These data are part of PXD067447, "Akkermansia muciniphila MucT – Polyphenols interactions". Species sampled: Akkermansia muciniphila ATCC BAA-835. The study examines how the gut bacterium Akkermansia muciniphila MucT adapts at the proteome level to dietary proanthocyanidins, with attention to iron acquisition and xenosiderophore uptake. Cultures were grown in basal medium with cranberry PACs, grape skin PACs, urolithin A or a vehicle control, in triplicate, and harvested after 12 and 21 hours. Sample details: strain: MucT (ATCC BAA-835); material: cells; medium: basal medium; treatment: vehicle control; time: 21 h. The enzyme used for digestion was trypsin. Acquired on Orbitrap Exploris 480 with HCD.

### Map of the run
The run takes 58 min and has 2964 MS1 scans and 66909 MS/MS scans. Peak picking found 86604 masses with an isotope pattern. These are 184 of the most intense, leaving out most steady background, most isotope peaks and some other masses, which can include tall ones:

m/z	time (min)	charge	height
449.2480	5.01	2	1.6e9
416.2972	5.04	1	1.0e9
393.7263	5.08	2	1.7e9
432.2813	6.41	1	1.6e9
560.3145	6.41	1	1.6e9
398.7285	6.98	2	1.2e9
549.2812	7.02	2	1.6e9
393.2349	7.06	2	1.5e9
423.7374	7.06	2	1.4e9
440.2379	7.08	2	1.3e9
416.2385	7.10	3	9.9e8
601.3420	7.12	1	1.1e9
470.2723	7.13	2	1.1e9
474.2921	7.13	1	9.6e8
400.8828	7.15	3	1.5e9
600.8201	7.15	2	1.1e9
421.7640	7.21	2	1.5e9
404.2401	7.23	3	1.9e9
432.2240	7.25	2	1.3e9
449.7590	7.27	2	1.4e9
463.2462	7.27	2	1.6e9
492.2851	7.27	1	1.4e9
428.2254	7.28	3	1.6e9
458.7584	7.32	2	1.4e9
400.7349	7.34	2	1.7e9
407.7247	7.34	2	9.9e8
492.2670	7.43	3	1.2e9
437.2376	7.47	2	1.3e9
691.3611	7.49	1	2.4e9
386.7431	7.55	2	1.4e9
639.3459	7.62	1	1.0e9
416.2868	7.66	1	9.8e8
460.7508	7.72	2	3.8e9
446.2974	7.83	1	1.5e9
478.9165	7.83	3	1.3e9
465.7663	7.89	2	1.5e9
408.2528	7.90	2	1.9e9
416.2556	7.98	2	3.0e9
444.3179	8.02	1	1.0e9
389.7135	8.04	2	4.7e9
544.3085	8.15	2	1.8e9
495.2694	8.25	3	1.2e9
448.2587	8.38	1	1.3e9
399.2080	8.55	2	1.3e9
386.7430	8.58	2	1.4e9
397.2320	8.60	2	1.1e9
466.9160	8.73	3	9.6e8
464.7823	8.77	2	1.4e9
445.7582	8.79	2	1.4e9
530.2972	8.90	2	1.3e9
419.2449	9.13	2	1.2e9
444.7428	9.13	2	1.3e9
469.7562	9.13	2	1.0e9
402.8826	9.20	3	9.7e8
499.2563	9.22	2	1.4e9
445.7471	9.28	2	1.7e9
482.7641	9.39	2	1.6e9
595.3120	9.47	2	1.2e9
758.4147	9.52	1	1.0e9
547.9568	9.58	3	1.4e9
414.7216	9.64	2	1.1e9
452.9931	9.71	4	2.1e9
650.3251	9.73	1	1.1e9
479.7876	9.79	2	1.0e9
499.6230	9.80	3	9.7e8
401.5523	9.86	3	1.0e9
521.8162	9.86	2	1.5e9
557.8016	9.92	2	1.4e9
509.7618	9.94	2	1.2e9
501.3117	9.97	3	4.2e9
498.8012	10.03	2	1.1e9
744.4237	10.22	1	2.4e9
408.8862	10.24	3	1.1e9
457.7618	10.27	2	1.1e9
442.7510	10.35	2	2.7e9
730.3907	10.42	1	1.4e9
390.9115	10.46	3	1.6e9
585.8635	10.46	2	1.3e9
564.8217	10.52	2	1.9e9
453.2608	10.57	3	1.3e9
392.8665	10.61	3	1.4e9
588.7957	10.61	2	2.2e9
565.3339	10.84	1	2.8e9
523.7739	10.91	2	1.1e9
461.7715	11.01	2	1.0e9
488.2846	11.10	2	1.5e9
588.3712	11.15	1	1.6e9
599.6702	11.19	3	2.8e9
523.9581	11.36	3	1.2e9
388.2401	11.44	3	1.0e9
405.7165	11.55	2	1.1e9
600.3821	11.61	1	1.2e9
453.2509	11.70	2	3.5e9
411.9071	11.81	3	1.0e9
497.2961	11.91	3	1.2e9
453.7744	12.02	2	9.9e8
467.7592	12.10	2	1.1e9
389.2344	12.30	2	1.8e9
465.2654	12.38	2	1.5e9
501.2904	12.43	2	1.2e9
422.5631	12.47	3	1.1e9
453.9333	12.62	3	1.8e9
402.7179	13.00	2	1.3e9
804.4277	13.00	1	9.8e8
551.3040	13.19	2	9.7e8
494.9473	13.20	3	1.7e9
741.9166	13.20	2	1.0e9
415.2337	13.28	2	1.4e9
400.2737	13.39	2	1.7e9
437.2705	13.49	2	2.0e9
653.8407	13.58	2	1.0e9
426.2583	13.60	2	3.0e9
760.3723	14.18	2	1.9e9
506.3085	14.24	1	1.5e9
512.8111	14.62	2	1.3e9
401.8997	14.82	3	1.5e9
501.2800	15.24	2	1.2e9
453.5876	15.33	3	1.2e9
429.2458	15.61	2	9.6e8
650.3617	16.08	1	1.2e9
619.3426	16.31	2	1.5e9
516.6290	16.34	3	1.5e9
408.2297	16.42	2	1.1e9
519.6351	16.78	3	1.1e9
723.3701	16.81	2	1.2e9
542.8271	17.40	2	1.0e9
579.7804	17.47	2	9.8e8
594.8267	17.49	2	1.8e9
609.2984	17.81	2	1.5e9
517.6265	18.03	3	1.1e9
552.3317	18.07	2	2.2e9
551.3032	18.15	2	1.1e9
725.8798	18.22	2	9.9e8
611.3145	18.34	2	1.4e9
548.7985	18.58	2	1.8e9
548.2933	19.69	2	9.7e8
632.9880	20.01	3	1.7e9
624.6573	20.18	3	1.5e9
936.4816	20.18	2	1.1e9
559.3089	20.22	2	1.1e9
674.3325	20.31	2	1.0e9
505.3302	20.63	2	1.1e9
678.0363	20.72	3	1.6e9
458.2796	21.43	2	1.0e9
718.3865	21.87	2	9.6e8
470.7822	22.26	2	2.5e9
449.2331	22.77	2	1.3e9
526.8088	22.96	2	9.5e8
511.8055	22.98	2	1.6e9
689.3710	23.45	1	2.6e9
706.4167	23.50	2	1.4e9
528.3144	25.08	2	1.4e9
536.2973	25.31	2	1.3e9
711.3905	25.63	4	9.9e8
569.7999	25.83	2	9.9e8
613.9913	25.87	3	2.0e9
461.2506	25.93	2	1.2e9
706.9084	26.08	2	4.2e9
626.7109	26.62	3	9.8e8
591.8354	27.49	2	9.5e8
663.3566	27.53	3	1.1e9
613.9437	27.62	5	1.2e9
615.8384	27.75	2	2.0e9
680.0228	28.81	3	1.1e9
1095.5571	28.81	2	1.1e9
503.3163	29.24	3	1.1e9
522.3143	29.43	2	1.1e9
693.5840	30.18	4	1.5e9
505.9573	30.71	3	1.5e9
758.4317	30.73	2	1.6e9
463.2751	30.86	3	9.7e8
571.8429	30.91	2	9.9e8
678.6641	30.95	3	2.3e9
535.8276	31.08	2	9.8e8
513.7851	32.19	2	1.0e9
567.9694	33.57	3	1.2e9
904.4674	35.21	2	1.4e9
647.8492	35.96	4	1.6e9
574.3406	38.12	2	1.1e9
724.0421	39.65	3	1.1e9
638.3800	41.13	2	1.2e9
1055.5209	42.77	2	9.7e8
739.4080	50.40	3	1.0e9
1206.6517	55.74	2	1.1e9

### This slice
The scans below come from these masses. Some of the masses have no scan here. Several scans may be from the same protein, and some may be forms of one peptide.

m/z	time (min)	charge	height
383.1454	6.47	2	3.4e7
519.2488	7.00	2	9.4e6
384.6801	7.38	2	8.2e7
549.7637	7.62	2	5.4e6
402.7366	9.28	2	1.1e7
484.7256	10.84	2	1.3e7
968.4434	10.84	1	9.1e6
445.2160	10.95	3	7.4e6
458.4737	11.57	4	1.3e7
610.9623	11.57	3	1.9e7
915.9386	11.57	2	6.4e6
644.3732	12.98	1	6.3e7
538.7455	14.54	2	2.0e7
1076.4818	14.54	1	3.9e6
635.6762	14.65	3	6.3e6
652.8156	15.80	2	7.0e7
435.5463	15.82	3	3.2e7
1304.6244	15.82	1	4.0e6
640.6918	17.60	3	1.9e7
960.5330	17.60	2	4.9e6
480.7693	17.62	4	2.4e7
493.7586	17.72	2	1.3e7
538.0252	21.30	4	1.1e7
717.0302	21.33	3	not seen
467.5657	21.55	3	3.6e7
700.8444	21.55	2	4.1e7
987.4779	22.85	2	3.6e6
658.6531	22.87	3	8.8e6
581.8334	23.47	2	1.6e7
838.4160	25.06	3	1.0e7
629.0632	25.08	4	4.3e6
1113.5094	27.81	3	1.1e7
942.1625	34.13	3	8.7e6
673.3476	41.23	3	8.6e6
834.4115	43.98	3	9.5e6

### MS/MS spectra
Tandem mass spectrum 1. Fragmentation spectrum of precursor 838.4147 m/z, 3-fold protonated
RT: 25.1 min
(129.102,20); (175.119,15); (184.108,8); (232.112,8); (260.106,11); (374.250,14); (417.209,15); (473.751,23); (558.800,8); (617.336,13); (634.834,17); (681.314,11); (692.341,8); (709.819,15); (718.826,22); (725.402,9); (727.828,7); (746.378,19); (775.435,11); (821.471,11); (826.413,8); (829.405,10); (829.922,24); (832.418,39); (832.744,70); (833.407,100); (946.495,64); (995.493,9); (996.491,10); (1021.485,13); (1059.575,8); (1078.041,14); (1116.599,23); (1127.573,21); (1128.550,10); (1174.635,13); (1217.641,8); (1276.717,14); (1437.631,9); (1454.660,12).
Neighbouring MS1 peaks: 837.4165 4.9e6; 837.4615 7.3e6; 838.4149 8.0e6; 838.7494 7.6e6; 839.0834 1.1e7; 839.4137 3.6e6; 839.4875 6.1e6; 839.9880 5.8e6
Assignments: 175.119 -> y1+ +R; 374.250 -> y3+ +KA; 617.336 -> y5+ +QD; 746.378 -> y6+ +E; 833.407 -> y7+ +S; 417.209 -> y7++; 946.495 -> y8+ +L; 473.751 -> y8++; 1059.575 -> y9+ +I; 1116.599 -> y10+ +G; 558.800 -> y10++; 1217.641 -> y11+ +T; 1078.041 -> y19++; 1127.573 -> y20++ +V; 260.106 -> b2+ +QM; 1021.485 -> b8+; 1454.660 -> b13+; 727.828 -> b13++; 1437.631 -> b13-NH3+; 718.826 -> b13-H2O++; 232.112 -> a2+; 832.418 -> prec-H2O+++; 832.744 -> prec-NH3+++
Top candidate: QMVLDRYDSTSTGILSEQDKAR, 99%

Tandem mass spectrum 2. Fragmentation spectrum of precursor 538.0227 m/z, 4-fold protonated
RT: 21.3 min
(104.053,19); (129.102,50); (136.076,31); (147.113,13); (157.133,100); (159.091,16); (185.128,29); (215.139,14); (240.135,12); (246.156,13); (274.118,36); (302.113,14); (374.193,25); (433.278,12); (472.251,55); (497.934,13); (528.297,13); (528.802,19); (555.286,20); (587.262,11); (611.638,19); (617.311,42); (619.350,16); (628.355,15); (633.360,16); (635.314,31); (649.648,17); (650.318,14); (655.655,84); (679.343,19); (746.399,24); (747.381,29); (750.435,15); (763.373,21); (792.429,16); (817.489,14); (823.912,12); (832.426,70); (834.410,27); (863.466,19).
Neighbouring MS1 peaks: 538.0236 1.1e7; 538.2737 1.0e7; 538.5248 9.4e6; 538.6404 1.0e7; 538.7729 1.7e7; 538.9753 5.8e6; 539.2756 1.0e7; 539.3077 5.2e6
Assignments: 147.113 -> y1+ +K; 433.278 -> y4+ +KSA; 679.343 -> y6+ +MD; 792.429 -> y7+ +L; 863.466 -> y8+ +A; 746.399 -> y13++; 497.934 -> y13+++; 832.426 -> y15++ +GD; 555.286 -> y15+++; 617.311 -> y16+++ +W; 655.655 -> y17+++ +D; 185.128 -> b2+ +AL; 129.102 -> y1-H2O+; 823.912 -> y15-NH3++; 157.133 -> a2+; 274.118 -> int DW-CO; 302.113 -> int DW; 104.053 -> M immonium; 159.091 -> W immonium
Top candidate: ALDWGDSRQEKALMDKSAK, 99%

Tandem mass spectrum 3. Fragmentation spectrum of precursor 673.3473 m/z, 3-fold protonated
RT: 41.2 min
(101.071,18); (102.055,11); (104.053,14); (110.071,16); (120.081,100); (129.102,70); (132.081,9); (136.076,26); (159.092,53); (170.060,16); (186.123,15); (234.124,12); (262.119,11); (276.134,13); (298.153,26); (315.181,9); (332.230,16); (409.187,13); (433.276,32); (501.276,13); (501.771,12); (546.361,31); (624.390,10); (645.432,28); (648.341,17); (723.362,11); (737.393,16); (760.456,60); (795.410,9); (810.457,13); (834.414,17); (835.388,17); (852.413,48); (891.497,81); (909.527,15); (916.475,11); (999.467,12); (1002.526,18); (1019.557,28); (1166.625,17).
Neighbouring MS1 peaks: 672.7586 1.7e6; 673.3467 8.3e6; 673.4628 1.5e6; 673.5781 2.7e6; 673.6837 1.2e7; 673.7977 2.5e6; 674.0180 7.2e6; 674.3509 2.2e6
Assignments: 332.230 -> y3+ +GKK; 433.276 -> y4+ +T; 546.361 -> y5+ +L; 645.432 -> y6+ +V; 760.456 -> y7+ +D; 891.497 -> y8+ +M; 1019.557 -> y9+ +Q; 1166.625 -> y10+ +F; 648.341 -> y11++ +E; 795.410 -> y13++ +FF; 916.475 -> y15++ +KN; 315.181 -> b2+ +WK; 723.362 -> b5+ +NFF; 852.413 -> b6+ +E; 999.467 -> b7+ +F; 129.102 -> y1-H2O+; 1002.526 -> y9-NH3+; 501.276 -> y9-H2O++; 501.771 -> y9-NH3++; 298.153 -> b2-NH3+; 835.388 -> b6-NH3+; 186.123 -> int GK; 234.124 -> int NF-CO; 262.119 -> int NF; 276.134 -> int FQ; 409.187 -> int NFF; 101.071 -> Q immonium; 102.055 -> E immonium; 104.053 -> M immonium; 120.081 -> F immonium; 159.092 -> W immonium
Top candidate: WKNFFEFQMDVLTGKK, 99%

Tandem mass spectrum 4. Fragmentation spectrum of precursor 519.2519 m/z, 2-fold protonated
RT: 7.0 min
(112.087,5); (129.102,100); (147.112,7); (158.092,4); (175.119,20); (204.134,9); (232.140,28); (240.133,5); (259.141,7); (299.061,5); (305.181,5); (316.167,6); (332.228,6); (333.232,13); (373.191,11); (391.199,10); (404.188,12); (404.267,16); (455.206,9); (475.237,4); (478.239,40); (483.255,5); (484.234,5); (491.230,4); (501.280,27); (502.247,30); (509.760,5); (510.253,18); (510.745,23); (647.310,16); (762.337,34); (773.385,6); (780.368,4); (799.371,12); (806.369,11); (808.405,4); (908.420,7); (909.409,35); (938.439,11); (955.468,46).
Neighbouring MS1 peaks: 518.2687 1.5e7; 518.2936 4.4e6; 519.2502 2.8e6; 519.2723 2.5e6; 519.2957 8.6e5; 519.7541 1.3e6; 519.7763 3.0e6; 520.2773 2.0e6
Assignments: 175.119 -> y1+ +R; 232.140 -> y2+ +G; 404.188 -> y4+ +GD; 647.310 -> y6+ +KD; 762.337 -> y7+ +D; 909.409 -> y8+ +F; 455.206 -> y8++; 391.199 -> b3+ +KFD; 806.369 -> b7+; 158.092 -> y1-NH3+; 259.141 -> b2-NH3+; 373.191 -> b3-H2O+; 501.280 -> b4-H2O+; 510.253 -> prec-H2O++; 510.745 -> prec-NH3++; 112.087 -> R-NH3 immonium
Top candidate: KFDKDGDGR, 90%

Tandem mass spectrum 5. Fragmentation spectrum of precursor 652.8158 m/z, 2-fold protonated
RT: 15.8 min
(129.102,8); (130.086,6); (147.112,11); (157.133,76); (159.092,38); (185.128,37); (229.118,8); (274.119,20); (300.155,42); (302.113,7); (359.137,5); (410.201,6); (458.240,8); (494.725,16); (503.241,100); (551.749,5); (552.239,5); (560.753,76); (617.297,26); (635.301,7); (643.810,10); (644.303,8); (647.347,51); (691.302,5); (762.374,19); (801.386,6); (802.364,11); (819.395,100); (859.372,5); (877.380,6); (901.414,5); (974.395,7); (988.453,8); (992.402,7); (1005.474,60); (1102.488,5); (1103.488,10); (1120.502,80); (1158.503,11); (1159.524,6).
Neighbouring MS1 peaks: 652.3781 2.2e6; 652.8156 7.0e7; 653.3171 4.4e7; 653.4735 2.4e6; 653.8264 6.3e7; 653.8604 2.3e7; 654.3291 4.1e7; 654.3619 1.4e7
Against scan 2, the neutral mass is about 844.44 Da lighter. Shared peaks include scan 2's b2+ and y1+. Moved by the same mass, divided by the ion's charge: scan 2's y15++ to 410.201 (y7++ here).
Assignments: 147.112 -> y1+ +K; 647.347 -> y5+; 762.374 -> y6+ +D; 819.395 -> y7+ +G; 410.201 -> y7++; 1005.474 -> y8+ +W; 503.241 -> y8++; 1120.502 -> y9+ +D; 560.753 -> y9++; 617.297 -> y10++ +L; 185.128 -> b2+ +AL; 300.155 -> b3+ +D; 901.414 -> b8+; 129.102 -> y1-H2O+; 130.086 -> y1-NH3+; 801.386 -> y7-H2O+; 802.364 -> y7-NH3+; 988.453 -> y8-NH3+; 494.725 -> y8-NH3++; 1102.488 -> y9-H2O+; 551.749 -> y9-H2O++; 552.239 -> y9-NH3++; 157.133 -> a2+; 643.810 -> prec-H2O++; 644.303 -> prec-NH3++; 229.118 -> int LD; 274.119 -> int DW-CO; 302.113 -> int DW; 359.137 -> int DWG; 159.092 -> W immonium
Top candidate: ALDWGDSRQEK, 99%

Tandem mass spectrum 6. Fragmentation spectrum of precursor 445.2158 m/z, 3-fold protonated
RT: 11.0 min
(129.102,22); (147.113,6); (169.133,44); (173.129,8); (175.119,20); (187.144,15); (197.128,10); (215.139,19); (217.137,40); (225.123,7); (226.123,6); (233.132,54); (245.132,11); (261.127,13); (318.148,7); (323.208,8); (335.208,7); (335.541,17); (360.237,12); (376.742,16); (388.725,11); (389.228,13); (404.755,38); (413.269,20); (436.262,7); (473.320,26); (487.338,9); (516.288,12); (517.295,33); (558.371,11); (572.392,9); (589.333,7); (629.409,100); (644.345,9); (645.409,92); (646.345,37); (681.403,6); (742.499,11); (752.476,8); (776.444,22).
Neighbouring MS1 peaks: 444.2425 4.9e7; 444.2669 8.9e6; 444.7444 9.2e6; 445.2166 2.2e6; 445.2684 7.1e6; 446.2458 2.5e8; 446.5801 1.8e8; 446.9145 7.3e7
Assignments: 147.113 -> y1+ +K; 129.102 -> y1-H2O+; 318.148 -> b6-NH3++
Top candidate: TRDAAHAAFMDK, 30%; else none of these, 70%

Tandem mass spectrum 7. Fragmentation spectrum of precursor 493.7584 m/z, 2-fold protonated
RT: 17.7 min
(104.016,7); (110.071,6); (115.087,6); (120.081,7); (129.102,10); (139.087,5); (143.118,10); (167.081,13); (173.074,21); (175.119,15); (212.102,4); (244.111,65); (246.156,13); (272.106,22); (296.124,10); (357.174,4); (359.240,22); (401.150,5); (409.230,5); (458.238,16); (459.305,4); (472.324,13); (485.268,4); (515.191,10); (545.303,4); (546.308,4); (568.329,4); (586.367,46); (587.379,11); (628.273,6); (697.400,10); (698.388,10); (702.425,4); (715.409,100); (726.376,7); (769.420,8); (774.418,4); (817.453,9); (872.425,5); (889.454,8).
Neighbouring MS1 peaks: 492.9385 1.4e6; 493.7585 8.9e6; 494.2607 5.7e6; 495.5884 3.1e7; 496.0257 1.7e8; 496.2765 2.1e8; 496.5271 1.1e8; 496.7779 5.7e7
Assignments: 175.119 -> y1+ +R; 246.156 -> y2+ +A; 359.240 -> y3+ +L; 472.324 -> y4+ +I; 586.367 -> y5+ +N; 401.150 -> b3+ +(+26.02)-QMD; 515.191 -> b4+ +N; 628.273 -> b5+ +I
Top candidate: (+26.02)-QMDNILAR, 90%

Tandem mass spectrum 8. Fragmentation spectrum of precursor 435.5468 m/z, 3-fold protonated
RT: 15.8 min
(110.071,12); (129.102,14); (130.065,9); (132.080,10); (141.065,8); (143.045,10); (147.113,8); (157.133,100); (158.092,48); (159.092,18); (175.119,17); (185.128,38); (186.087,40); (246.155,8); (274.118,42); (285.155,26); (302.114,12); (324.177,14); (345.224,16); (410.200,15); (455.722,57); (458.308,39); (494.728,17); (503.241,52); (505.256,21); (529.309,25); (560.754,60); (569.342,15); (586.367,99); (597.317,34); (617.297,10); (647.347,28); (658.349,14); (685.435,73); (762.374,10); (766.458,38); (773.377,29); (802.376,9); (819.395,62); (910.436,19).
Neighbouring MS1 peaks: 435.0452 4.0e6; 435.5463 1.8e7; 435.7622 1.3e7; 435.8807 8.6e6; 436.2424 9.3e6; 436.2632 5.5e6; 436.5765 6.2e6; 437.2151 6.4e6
The same neutral mass as scan 5, at another charge and at about the same time. Shared peaks include that scan's y1+, y5+, y6+, y7+, y7++, y8++, y9++ and y10++.
Assignments: 147.113 -> y1+ +K; 647.347 -> y5+; 324.177 -> y5++; 762.374 -> y6+ +D; 819.395 -> y7+ +G; 410.200 -> y7++; 503.241 -> y8++ +W; 560.754 -> y9++ +D; 617.297 -> y10++ +L; 185.128 -> b2+ +AL; 129.102 -> y1-H2O+; 802.376 -> y7-NH3+; 494.728 -> y8-NH3++; 157.133 -> a2+; 159.092 -> W immonium
Top candidate: ALDWGDSRQEK, 99%
Likely co-fragmented peptide: IAIVHDEPGVTR (3+), giving 175.119 -> y1+; 529.309 -> y5+; 658.349 -> y6+; 773.377 -> y7+; 910.436 -> y8+

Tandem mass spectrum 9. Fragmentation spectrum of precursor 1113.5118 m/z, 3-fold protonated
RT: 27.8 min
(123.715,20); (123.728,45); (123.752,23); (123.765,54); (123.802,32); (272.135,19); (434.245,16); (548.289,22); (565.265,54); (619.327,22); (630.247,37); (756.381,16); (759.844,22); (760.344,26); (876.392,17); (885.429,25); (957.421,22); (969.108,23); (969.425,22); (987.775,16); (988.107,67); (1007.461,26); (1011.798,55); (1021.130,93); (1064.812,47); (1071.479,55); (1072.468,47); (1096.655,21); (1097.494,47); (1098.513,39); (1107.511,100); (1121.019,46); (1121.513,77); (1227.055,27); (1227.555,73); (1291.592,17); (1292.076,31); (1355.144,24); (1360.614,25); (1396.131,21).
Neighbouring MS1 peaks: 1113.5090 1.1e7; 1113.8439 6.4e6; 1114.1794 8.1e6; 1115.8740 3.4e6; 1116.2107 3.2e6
Assignments: none
Top candidate: none found

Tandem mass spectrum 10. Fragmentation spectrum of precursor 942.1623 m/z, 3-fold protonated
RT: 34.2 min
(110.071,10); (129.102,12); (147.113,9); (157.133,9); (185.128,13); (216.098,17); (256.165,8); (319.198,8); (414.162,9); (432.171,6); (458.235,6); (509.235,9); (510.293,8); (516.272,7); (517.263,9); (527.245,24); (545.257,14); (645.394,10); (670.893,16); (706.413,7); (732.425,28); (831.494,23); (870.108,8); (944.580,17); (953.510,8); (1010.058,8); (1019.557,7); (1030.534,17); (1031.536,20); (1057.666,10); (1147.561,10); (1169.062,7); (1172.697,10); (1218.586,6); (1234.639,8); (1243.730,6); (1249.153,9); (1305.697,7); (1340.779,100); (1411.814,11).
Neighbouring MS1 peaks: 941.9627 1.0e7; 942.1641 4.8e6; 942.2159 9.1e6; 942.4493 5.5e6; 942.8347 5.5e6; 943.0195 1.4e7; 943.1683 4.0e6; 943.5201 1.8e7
Assignments: 147.113 -> y1+ +K; 1019.557 -> y10+; 1234.639 -> y12+ +SQ; 216.098 -> b2+ +TN; 129.102 -> y1-H2O+; 1031.536 -> b9-NH3+; 516.272 -> b9-NH3++
Top candidate: TNLDSYILKAEVSGVSQGASKGEMVLK, 60%; else none of these, 40%
Likely co-fragmented peptide: LTDGSAPADLLVSGGVITAK (2+), giving 319.198 -> y3+; 545.257 -> b6+; 645.394 -> y7+; 732.425 -> y8+; 831.494 -> y9+; 944.580 -> y10+; 1057.666 -> y11+; 1172.697 -> y12+; 1243.730 -> y13+; 1340.779 -> y14+; 1411.814 -> y15+

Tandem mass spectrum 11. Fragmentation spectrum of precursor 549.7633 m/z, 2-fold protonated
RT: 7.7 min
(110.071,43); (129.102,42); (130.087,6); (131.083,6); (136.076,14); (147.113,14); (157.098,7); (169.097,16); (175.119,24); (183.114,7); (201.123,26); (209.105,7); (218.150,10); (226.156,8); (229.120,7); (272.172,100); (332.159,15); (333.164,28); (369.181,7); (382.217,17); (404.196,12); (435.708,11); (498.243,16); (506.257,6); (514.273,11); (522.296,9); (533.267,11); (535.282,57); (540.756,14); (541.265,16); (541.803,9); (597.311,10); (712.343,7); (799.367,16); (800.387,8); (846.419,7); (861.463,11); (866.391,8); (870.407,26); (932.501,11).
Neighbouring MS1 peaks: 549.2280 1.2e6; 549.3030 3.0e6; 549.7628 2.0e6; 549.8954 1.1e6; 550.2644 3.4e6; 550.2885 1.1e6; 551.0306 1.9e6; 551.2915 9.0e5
Assignments: 175.119 -> y1+ +R; 498.243 -> y4+ +HEG; 597.311 -> y5+ +V; 712.343 -> y6+ +D; 799.367 -> y7+ +S; 870.407 -> y8+ +A; 435.708 -> y8++; 229.120 -> b2+ +EV; 369.181 -> b4-H2O+; 201.123 -> a2+; 540.756 -> prec-H2O++; 110.071 -> H immonium
Top candidate: EVASDVHEGR, 99%

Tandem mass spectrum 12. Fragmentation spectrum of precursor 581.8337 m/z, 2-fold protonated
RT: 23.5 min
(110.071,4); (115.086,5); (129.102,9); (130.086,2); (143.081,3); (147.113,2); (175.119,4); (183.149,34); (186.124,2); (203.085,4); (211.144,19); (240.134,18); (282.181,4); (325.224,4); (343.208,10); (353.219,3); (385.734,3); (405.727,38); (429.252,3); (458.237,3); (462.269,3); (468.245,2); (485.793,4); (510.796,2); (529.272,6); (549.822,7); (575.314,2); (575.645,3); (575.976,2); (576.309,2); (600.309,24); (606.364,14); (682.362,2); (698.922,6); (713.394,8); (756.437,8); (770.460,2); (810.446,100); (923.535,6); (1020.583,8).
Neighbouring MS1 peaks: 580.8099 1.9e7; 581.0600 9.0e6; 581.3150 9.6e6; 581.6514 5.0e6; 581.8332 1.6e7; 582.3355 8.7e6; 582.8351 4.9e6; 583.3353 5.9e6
Assignments: 175.119 -> y1+ +R; 343.208 -> y3+ +AP; 458.237 -> y4+ +D; 529.272 -> y5+ +A; 600.309 -> y6+ +A; 713.394 -> y7+ +I; 810.446 -> y8+ +P; 405.727 -> y8++; 923.535 -> y9+ +L; 462.269 -> y9++; 1020.583 -> y10+ +P; 510.796 -> y10++; 143.081 -> b2+ +AA; 240.134 -> b3+ +P; 353.219 -> b4+ +L; 115.086 -> a2+; 325.224 -> a4+; 183.149 -> int PL-CO; 211.144 -> int PL; 282.181 -> int APL; 468.245 -> int PIAAD
Top candidate: AAPLPIAADAPR, 99%

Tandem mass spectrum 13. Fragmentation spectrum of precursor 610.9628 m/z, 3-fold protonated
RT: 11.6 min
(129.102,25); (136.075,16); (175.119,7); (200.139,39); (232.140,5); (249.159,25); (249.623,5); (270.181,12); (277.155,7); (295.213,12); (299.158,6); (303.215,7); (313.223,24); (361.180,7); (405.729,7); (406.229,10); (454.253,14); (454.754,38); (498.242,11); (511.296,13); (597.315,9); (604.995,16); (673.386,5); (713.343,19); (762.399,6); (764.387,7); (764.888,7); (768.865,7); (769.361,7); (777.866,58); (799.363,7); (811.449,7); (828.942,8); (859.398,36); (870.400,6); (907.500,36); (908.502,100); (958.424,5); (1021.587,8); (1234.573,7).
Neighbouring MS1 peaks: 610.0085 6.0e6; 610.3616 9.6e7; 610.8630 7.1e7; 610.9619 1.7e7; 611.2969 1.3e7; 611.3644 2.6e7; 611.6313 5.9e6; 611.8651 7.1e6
Compared with scan 11, this peptide measures about 732.35 Da heavier. Recurring here: that scan's y1+, y4+, y5+, y7+ and y8+.
Assignments: 175.119 -> y1+ +R; 232.140 -> y2+ +G; 361.180 -> y3+ +E; 498.242 -> y4+ +H; 249.623 -> y4++; 597.315 -> y5+ +V; 299.158 -> y5++; 799.363 -> y7+ +SD; 870.400 -> y8+ +A; 713.343 -> y13++; 777.866 -> y14++ +E; 859.398 -> y15++ +Y; 277.155 -> b2+ +LY; 1234.573 -> b11+; 768.865 -> y14-H2O++; 769.361 -> y14-NH3++; 249.159 -> a2+; 136.075 -> Y immonium
Top candidate: LYEGNREVASDVHEGR, 99%

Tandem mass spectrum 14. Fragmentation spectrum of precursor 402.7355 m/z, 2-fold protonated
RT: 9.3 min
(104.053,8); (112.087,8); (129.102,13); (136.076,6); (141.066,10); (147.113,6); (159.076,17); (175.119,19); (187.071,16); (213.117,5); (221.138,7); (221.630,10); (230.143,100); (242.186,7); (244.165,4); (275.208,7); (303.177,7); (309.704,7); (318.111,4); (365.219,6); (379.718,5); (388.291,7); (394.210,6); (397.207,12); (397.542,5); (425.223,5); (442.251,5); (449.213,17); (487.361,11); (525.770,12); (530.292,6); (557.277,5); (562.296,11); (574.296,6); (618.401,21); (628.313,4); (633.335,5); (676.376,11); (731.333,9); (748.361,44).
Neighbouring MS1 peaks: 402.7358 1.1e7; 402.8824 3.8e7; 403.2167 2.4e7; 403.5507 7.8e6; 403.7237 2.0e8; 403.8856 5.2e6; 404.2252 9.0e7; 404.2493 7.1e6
Assignments: 147.113 -> y1+ +K; 275.208 -> y2+ +K; 388.291 -> y3+ +L; 487.361 -> y4+ +V; 618.401 -> y5+ +M; 309.704 -> y5++; 187.071 -> b2+ +GE; 318.111 -> b3+ +M; 129.102 -> y1-H2O+; 365.219 -> y6-H2O++; 159.076 -> a2+; 104.053 -> M immonium
Top candidate: GEMVLKK, 99%
Likely co-fragmented peptide: RYELADQRR (3+), giving 175.119 -> y1+; 449.213 -> b3+; 562.296 -> b4+; 633.335 -> b5+; 748.361 -> b6+

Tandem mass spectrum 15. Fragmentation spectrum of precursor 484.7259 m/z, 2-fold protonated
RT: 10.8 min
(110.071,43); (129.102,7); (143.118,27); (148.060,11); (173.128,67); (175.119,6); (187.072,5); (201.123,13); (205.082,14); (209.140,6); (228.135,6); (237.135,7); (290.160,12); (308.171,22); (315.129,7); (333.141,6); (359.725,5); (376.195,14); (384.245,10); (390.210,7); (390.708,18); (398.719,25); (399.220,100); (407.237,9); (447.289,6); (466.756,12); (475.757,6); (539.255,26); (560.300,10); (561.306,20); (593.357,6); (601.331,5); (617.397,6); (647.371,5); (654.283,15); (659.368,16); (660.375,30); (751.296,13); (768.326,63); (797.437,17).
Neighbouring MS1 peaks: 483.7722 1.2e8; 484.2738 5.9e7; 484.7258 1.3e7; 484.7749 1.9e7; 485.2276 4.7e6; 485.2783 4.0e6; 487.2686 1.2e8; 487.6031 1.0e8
Assignments: 175.119 -> y1+ +R; 376.195 -> y3+ +SN; 539.255 -> y4+ +Y; 654.283 -> y5+ +D; 768.326 -> y6+ +N; 201.123 -> b2+ +SL; 751.296 -> y6-NH3+; 173.128 -> a2+
Top candidate: SLNDYSNR, 99%
Likely co-fragmented peptide: GIHVKVQGE (2+), giving 148.060 -> y1+; 205.082 -> y2+; 308.171 -> b3+; 333.141 -> y3+; 407.237 -> b4+; 560.300 -> y5+; 659.368 -> y6+

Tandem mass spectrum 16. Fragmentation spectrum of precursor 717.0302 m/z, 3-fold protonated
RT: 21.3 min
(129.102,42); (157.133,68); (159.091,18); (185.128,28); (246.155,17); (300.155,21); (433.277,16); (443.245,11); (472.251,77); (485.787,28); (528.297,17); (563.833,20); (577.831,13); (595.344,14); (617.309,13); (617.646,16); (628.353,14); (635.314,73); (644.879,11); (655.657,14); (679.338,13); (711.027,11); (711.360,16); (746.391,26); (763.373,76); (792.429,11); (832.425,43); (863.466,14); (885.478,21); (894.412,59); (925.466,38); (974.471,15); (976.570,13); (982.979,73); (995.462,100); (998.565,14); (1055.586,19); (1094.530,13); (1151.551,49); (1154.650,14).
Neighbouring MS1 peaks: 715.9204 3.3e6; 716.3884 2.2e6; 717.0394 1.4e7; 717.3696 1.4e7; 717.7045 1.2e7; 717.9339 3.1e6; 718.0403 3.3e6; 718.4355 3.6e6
The same neutral mass as scan 2, at another charge and at about the same time. Shared peaks include scan 2's b2+, y4+, y6+, y7+, y8+, y15++, y16+++ and y17+++.
Assignments: 433.277 -> y4+; 679.338 -> y6+ +MD; 792.429 -> y7+ +L; 863.466 -> y8+ +A; 832.425 -> y15++; 925.466 -> y16++ +W; 617.309 -> y16+++; 982.979 -> y17++ +D; 655.657 -> y17+++; 185.128 -> b2+ +AL; 300.155 -> b3+ +D; 129.102 -> y1-H2O+; 974.471 -> y17-NH3++; 157.133 -> a2+; 711.027 -> prec-H2O+++; 159.091 -> W immonium; 617.646 -> y16+++ isotope; 711.360 -> prec-H2O+++ isotope
Top candidate: ALDWGDSRQEKALMDKSAK, 90%
Likely co-fragmented peptide: NKKELAGSGIGVTMQYPEAR (3+), giving 246.155 -> y2+; 472.251 -> y4+; 635.314 -> y5+; 763.373 -> y6+; 885.478 -> b9+; 894.412 -> y7+; 995.462 -> y8+; 998.565 -> b10+; 1055.586 -> b11+; 1094.530 -> y9+; 1151.551 -> y10+; 1154.650 -> b12+

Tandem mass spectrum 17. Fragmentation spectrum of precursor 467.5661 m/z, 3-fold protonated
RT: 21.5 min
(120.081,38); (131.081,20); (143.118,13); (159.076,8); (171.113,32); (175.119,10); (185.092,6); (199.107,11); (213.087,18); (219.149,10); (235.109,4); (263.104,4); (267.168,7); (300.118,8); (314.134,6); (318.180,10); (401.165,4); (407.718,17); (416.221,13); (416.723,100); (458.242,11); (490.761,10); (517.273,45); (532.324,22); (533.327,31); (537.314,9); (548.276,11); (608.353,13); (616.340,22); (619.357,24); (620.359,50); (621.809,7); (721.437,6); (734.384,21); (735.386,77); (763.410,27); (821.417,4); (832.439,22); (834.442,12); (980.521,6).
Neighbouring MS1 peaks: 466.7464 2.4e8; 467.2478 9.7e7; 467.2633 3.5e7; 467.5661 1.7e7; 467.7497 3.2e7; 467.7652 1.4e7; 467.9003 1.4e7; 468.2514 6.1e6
Assignments: 537.314 -> y4+; 608.353 -> y5+ +A; 721.437 -> y6+ +L; 980.521 -> y9+ +SGD; 490.761 -> y9++; 548.276 -> y10++ +D; 621.809 -> y11++ +F; 159.076 -> b2+ +SA; 131.081 -> a2+; 120.081 -> F immonium
Top candidate: SAFDSGDLAAYRK, 99%
Likely co-fragmented peptide: TPDSPFIR (2+), giving 175.119 -> y1+; 199.107 -> b2+; 314.134 -> b3+; 401.165 -> b4+; 532.324 -> y4+; 619.357 -> y5+; 734.384 -> y6+

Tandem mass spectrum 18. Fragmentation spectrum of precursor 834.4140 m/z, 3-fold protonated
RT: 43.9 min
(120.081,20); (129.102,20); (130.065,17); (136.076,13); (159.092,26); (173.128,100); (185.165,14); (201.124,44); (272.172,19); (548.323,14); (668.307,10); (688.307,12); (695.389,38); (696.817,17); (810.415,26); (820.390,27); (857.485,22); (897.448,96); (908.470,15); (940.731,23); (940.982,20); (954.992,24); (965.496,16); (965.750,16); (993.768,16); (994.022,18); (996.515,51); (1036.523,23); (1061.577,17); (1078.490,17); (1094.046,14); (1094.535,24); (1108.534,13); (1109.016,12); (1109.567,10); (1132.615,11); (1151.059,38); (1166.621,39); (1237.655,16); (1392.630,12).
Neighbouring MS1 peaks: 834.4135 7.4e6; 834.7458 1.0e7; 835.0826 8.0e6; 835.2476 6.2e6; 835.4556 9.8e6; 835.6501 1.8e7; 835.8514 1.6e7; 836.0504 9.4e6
Assignments: 272.172 -> y2+ +PR; 548.323 -> y4+ +YL; 695.389 -> y5+ +F; 810.415 -> y6+ +D; 897.448 -> y7+ +S; 996.515 -> y8+ +V; 1166.621 -> y10+ +GL; 1237.655 -> y11+ +A; 954.992 -> y16++; 1036.523 -> y17++ +Y; 1094.046 -> y18++ +D; 1151.059 -> y19++ +N; 201.124 -> b2+ +SL; 1078.490 -> b9+; 668.307 -> b11++ +WA; 1392.630 -> b12+ +G; 696.817 -> b12++; 688.307 -> b12-NH3++; 173.128 -> a2+; 120.081 -> F immonium; 136.076 -> Y immonium; 159.092 -> W immonium
Top candidate: SLNDYSNRQWAGLVSDFYLPR, 99%

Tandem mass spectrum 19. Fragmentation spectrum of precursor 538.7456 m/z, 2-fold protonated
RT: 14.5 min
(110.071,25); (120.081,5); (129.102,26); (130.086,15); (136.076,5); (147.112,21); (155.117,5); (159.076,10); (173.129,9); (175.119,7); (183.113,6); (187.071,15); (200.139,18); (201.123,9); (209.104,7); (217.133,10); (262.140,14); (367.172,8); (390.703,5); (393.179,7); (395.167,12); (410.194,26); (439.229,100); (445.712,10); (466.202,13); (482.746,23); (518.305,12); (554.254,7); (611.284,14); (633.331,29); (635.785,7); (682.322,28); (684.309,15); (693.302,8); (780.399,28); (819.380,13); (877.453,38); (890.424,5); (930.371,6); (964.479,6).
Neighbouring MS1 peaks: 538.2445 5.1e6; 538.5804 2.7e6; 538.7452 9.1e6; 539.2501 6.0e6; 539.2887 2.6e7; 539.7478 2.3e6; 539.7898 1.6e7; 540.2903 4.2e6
Assignments: 147.112 -> y1+ +K; 262.140 -> y2+ +D; 393.179 -> y3+ +M; 611.284 -> y5+ +AF; 682.322 -> y6+ +A; 819.380 -> y7+ +H; 410.194 -> y7++; 890.424 -> y8+ +A; 445.712 -> y8++; 187.071 -> b2+ +DA; 395.167 -> b4+ +AH; 466.202 -> b5+ +A; 684.309 -> b7+ +AF; 930.371 -> b9+ +MD; 129.102 -> y1-H2O+; 130.086 -> y1-NH3+; 159.076 -> a2+; 367.172 -> a4+; 209.104 -> int AH; 110.071 -> H immonium; 120.081 -> F immonium
Top candidate: DAAHAAFMDK, 99%
Likely co-fragmented peptide: ISPFDSAGKR (2+), giving 175.119 -> y1+; 201.123 -> b2+; 518.305 -> y5+; 633.331 -> y6+; 780.399 -> y7+; 877.453 -> y8+; 964.479 -> y9+

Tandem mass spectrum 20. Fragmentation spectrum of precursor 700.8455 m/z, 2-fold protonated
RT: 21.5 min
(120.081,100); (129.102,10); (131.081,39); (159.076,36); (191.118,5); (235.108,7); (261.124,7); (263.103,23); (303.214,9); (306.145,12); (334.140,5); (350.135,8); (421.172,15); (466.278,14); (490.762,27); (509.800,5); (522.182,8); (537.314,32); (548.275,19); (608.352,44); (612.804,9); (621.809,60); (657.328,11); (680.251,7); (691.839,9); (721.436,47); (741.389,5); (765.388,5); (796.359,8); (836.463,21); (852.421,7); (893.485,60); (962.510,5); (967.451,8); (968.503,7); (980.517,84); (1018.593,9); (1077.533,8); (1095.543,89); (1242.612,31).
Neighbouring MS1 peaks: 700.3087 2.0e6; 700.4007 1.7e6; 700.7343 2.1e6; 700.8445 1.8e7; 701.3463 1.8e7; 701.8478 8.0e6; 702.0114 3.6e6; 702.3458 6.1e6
Same neutral mass as scan 17, in a different charge state and at about the same time. The peaks in common include that scan's b2+, y4+, y5+, y6+, y9+, y9++, y10++ and y11++.
Assignments: 303.214 -> y2+ +RK; 466.278 -> y3+ +Y; 537.314 -> y4+ +A; 608.352 -> y5+ +A; 721.436 -> y6+ +L; 836.463 -> y7+ +D; 893.485 -> y8+ +G; 980.517 -> y9+ +S; 490.762 -> y9++; 1095.543 -> y10+ +D; 548.275 -> y10++; 1242.612 -> y11+ +F; 621.809 -> y11++; 657.328 -> y12++ +A; 159.076 -> b2+ +SA; 306.145 -> b3+ +F; 421.172 -> b4+ +D; 680.251 -> b7+ +SGD; 129.102 -> y1-H2O+; 962.510 -> y9-H2O+; 1077.533 -> y10-H2O+; 612.804 -> y11-H2O++; 131.081 -> a2+; 691.839 -> prec-H2O++; 235.108 -> int AY; 263.103 -> int FD; 334.140 -> int AFD; 350.135 -> int FDS; 120.081 -> F immonium
Top candidate: SAFDSGDLAAYRK, 99%

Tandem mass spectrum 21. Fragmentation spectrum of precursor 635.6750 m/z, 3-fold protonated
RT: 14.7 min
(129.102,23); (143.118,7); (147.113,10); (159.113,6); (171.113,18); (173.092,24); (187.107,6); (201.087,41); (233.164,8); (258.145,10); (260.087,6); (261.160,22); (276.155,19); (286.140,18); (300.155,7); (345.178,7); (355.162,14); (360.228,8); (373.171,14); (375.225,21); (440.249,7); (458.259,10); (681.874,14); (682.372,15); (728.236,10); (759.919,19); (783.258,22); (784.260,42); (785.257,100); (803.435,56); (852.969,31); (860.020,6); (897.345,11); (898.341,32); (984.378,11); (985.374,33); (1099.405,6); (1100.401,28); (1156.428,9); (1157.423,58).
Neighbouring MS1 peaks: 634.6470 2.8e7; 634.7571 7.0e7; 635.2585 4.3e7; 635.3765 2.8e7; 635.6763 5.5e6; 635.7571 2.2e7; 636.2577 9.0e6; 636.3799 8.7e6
Assignments: 147.113 -> y1+ +K; 681.874 -> y13++; 759.919 -> y15++ +GV; 803.435 -> y16++ +S; 852.969 -> y17++ +V; 201.087 -> b2+ +AE; 300.155 -> b3+ +V; 129.102 -> y1-H2O+; 173.092 -> a2+; 373.171 -> int EVSG; 682.372 -> y13++ isotope
Top candidate: AEVSGVSQGASKGEMVLKK, 90%

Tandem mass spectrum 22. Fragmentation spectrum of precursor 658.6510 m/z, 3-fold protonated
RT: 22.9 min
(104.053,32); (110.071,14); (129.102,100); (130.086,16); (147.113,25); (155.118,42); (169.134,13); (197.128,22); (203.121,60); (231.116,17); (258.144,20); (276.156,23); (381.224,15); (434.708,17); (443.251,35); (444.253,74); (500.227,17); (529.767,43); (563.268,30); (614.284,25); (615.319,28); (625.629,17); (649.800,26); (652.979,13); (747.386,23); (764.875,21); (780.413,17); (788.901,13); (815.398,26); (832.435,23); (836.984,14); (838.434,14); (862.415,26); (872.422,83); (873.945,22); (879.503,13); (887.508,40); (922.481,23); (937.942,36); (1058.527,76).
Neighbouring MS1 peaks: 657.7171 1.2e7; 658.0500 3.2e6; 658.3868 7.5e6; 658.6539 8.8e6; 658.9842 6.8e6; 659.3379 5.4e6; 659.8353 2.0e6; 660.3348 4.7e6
Assignments: 147.113 -> y1+ +K; 276.156 -> y2+ +E; 563.268 -> y5+ +SAE; 747.386 -> y7+ +AL; 862.415 -> y8+ +D; 764.875 -> y13++; 815.398 -> y14++ +T; 872.422 -> y15++ +N; 937.942 -> y16++ +M; 625.629 -> y16+++; 231.116 -> b2+ +VM; 434.708 -> b7++; 500.227 -> b8++ +M; 614.284 -> b10++ +LD; 649.800 -> b11++ +A; 129.102 -> y1-H2O+; 130.086 -> y1-NH3+; 258.144 -> y2-H2O+; 203.121 -> a2+; 652.979 -> prec-NH3+++; 104.053 -> M immonium; 110.071 -> H immonium
Top candidate: VMNTHREMLDALSAEEK, 99%

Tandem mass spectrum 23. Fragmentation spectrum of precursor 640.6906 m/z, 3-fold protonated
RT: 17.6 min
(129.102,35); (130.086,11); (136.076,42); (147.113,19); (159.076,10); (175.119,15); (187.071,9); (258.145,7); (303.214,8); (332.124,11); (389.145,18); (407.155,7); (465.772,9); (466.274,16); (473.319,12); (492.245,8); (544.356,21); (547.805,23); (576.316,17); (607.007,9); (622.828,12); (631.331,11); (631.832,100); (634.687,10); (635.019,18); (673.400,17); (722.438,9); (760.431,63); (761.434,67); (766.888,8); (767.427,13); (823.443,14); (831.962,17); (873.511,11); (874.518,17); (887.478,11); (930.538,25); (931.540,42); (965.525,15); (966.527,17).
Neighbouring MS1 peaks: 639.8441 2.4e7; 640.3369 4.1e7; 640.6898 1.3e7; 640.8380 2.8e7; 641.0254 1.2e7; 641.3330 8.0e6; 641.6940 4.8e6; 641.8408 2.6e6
Assignments: 147.113 -> y1+ +K; 831.962 -> y13++; 607.007 -> y15+++ +GV; 159.076 -> b2+ +TG; 258.145 -> b3+ +V; 766.888 -> b13++; 887.478 -> b15++ +LK; 129.102 -> y1-H2O+; 130.086 -> y1-NH3+; 634.687 -> prec-H2O+++; 635.019 -> prec-NH3+++; 136.076 -> Y immonium
Top candidate: TGVENKDNIYRLELKK, 90%

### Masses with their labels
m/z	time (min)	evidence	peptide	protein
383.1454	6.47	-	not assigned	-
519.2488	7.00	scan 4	KFDKDGDGR	Putative signal transduction protein with EFhand domain (B2UMR0)
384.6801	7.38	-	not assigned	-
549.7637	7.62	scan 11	EVASDVHEGR	Alpha-N-acetylglucosaminidase (B2URG0)
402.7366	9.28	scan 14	GEMVLKK	Alpha-N-acetylglucosaminidase (B2URG0)
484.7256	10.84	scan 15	SLNDYSNR	Alpha-N-acetylglucosaminidase (B2URG0)
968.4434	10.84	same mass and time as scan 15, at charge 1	SLNDYSNR	Alpha-N-acetylglucosaminidase (B2URG0)
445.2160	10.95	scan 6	TRDAAHAAFMDK (only a guess)	Alpha-N-acetylglucosaminidase (B2URG0), if the peptide is right
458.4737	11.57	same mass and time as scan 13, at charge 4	LYEGNREVASDVHEGR	Alpha-N-acetylglucosaminidase (B2URG0)
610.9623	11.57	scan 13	LYEGNREVASDVHEGR	Alpha-N-acetylglucosaminidase (B2URG0)
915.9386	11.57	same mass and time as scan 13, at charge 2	LYEGNREVASDVHEGR	Alpha-N-acetylglucosaminidase (B2URG0)
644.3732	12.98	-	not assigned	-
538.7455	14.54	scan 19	DAAHAAFMDK	Alpha-N-acetylglucosaminidase (B2URG0)
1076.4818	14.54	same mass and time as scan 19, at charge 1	DAAHAAFMDK	Alpha-N-acetylglucosaminidase (B2URG0)
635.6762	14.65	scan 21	AEVSGVSQGASKGEMVLKK	Alpha-N-acetylglucosaminidase (B2URG0)
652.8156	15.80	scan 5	ALDWGDSRQEK	Alpha-N-acetylglucosaminidase (B2URG0)
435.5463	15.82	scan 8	ALDWGDSRQEK	Alpha-N-acetylglucosaminidase (B2URG0)
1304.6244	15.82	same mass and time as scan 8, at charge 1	ALDWGDSRQEK	Alpha-N-acetylglucosaminidase (B2URG0)
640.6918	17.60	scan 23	TGVENKDNIYRLELKK	Alpha-N-acetylglucosaminidase (B2URG0)
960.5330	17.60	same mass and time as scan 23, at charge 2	TGVENKDNIYRLELKK	Alpha-N-acetylglucosaminidase (B2URG0)
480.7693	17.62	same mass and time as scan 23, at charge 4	TGVENKDNIYRLELKK	Alpha-N-acetylglucosaminidase (B2URG0)
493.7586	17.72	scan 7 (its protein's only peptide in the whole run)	(+26.02)-QMDNILAR	DNA-binding protein (A0AAX0WRK6) (rests on one peptide)
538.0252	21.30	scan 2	ALDWGDSRQEKALMDKSAK	Alpha-N-acetylglucosaminidase (B2URG0)
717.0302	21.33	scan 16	ALDWGDSRQEKALMDKSAK	Alpha-N-acetylglucosaminidase (B2URG0)
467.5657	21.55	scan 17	SAFDSGDLAAYRK	Alpha-N-acetylglucosaminidase (B2URG0)
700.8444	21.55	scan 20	SAFDSGDLAAYRK	Alpha-N-acetylglucosaminidase (B2URG0)
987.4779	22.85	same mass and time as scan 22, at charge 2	VMNTHREMLDALSAEEK	Alpha-N-acetylglucosaminidase (B2URG0)
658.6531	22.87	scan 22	VMNTHREMLDALSAEEK	Alpha-N-acetylglucosaminidase (B2URG0)
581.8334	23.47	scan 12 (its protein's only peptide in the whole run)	AAPLPIAADAPR	peptide-methionine (R)-S-oxide reductase (B2UKN0) (rests on one peptide)
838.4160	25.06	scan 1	QMVLDRYDSTSTGILSEQDKAR	Putative signal transduction protein with EFhand domain (B2UMR0)
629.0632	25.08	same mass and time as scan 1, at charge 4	QMVLDRYDSTSTGILSEQDKAR	Putative signal transduction protein with EFhand domain (B2UMR0)
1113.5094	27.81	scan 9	not assigned	-
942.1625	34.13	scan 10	TNLDSYILKAEVSGVSQGASKGEMVLK (uncertain)	Alpha-N-acetylglucosaminidase (B2URG0), if the peptide is right
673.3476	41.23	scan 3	WKNFFEFQMDVLTGKK	Alpha-N-acetylglucosaminidase (B2URG0)
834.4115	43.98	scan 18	SLNDYSNRQWAGLVSDFYLPR	Alpha-N-acetylglucosaminidase (B2URG0)

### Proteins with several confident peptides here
- Scans 1 and 4: 2 peptides of Putative signal transduction protein with EFhand domain (Amuc_0274, B2UMR0). These scans cover residues 50-71 and 90-98 of its 283 residues.
- Scans 2, 3, 5, 8, 11, 13, 14, 15, 16, 17, 18, 19, 20, 21, 22 and 23: 13 peptides of Alpha-N-acetylglucosaminidase (Amuc_1220, B2URG0). These scans cover residues 571-583, 614-632, 645-681, 684-693, 723-739, 788-819 and 831-849 of its 852 residues. Scans 6 and 10 may belong here too.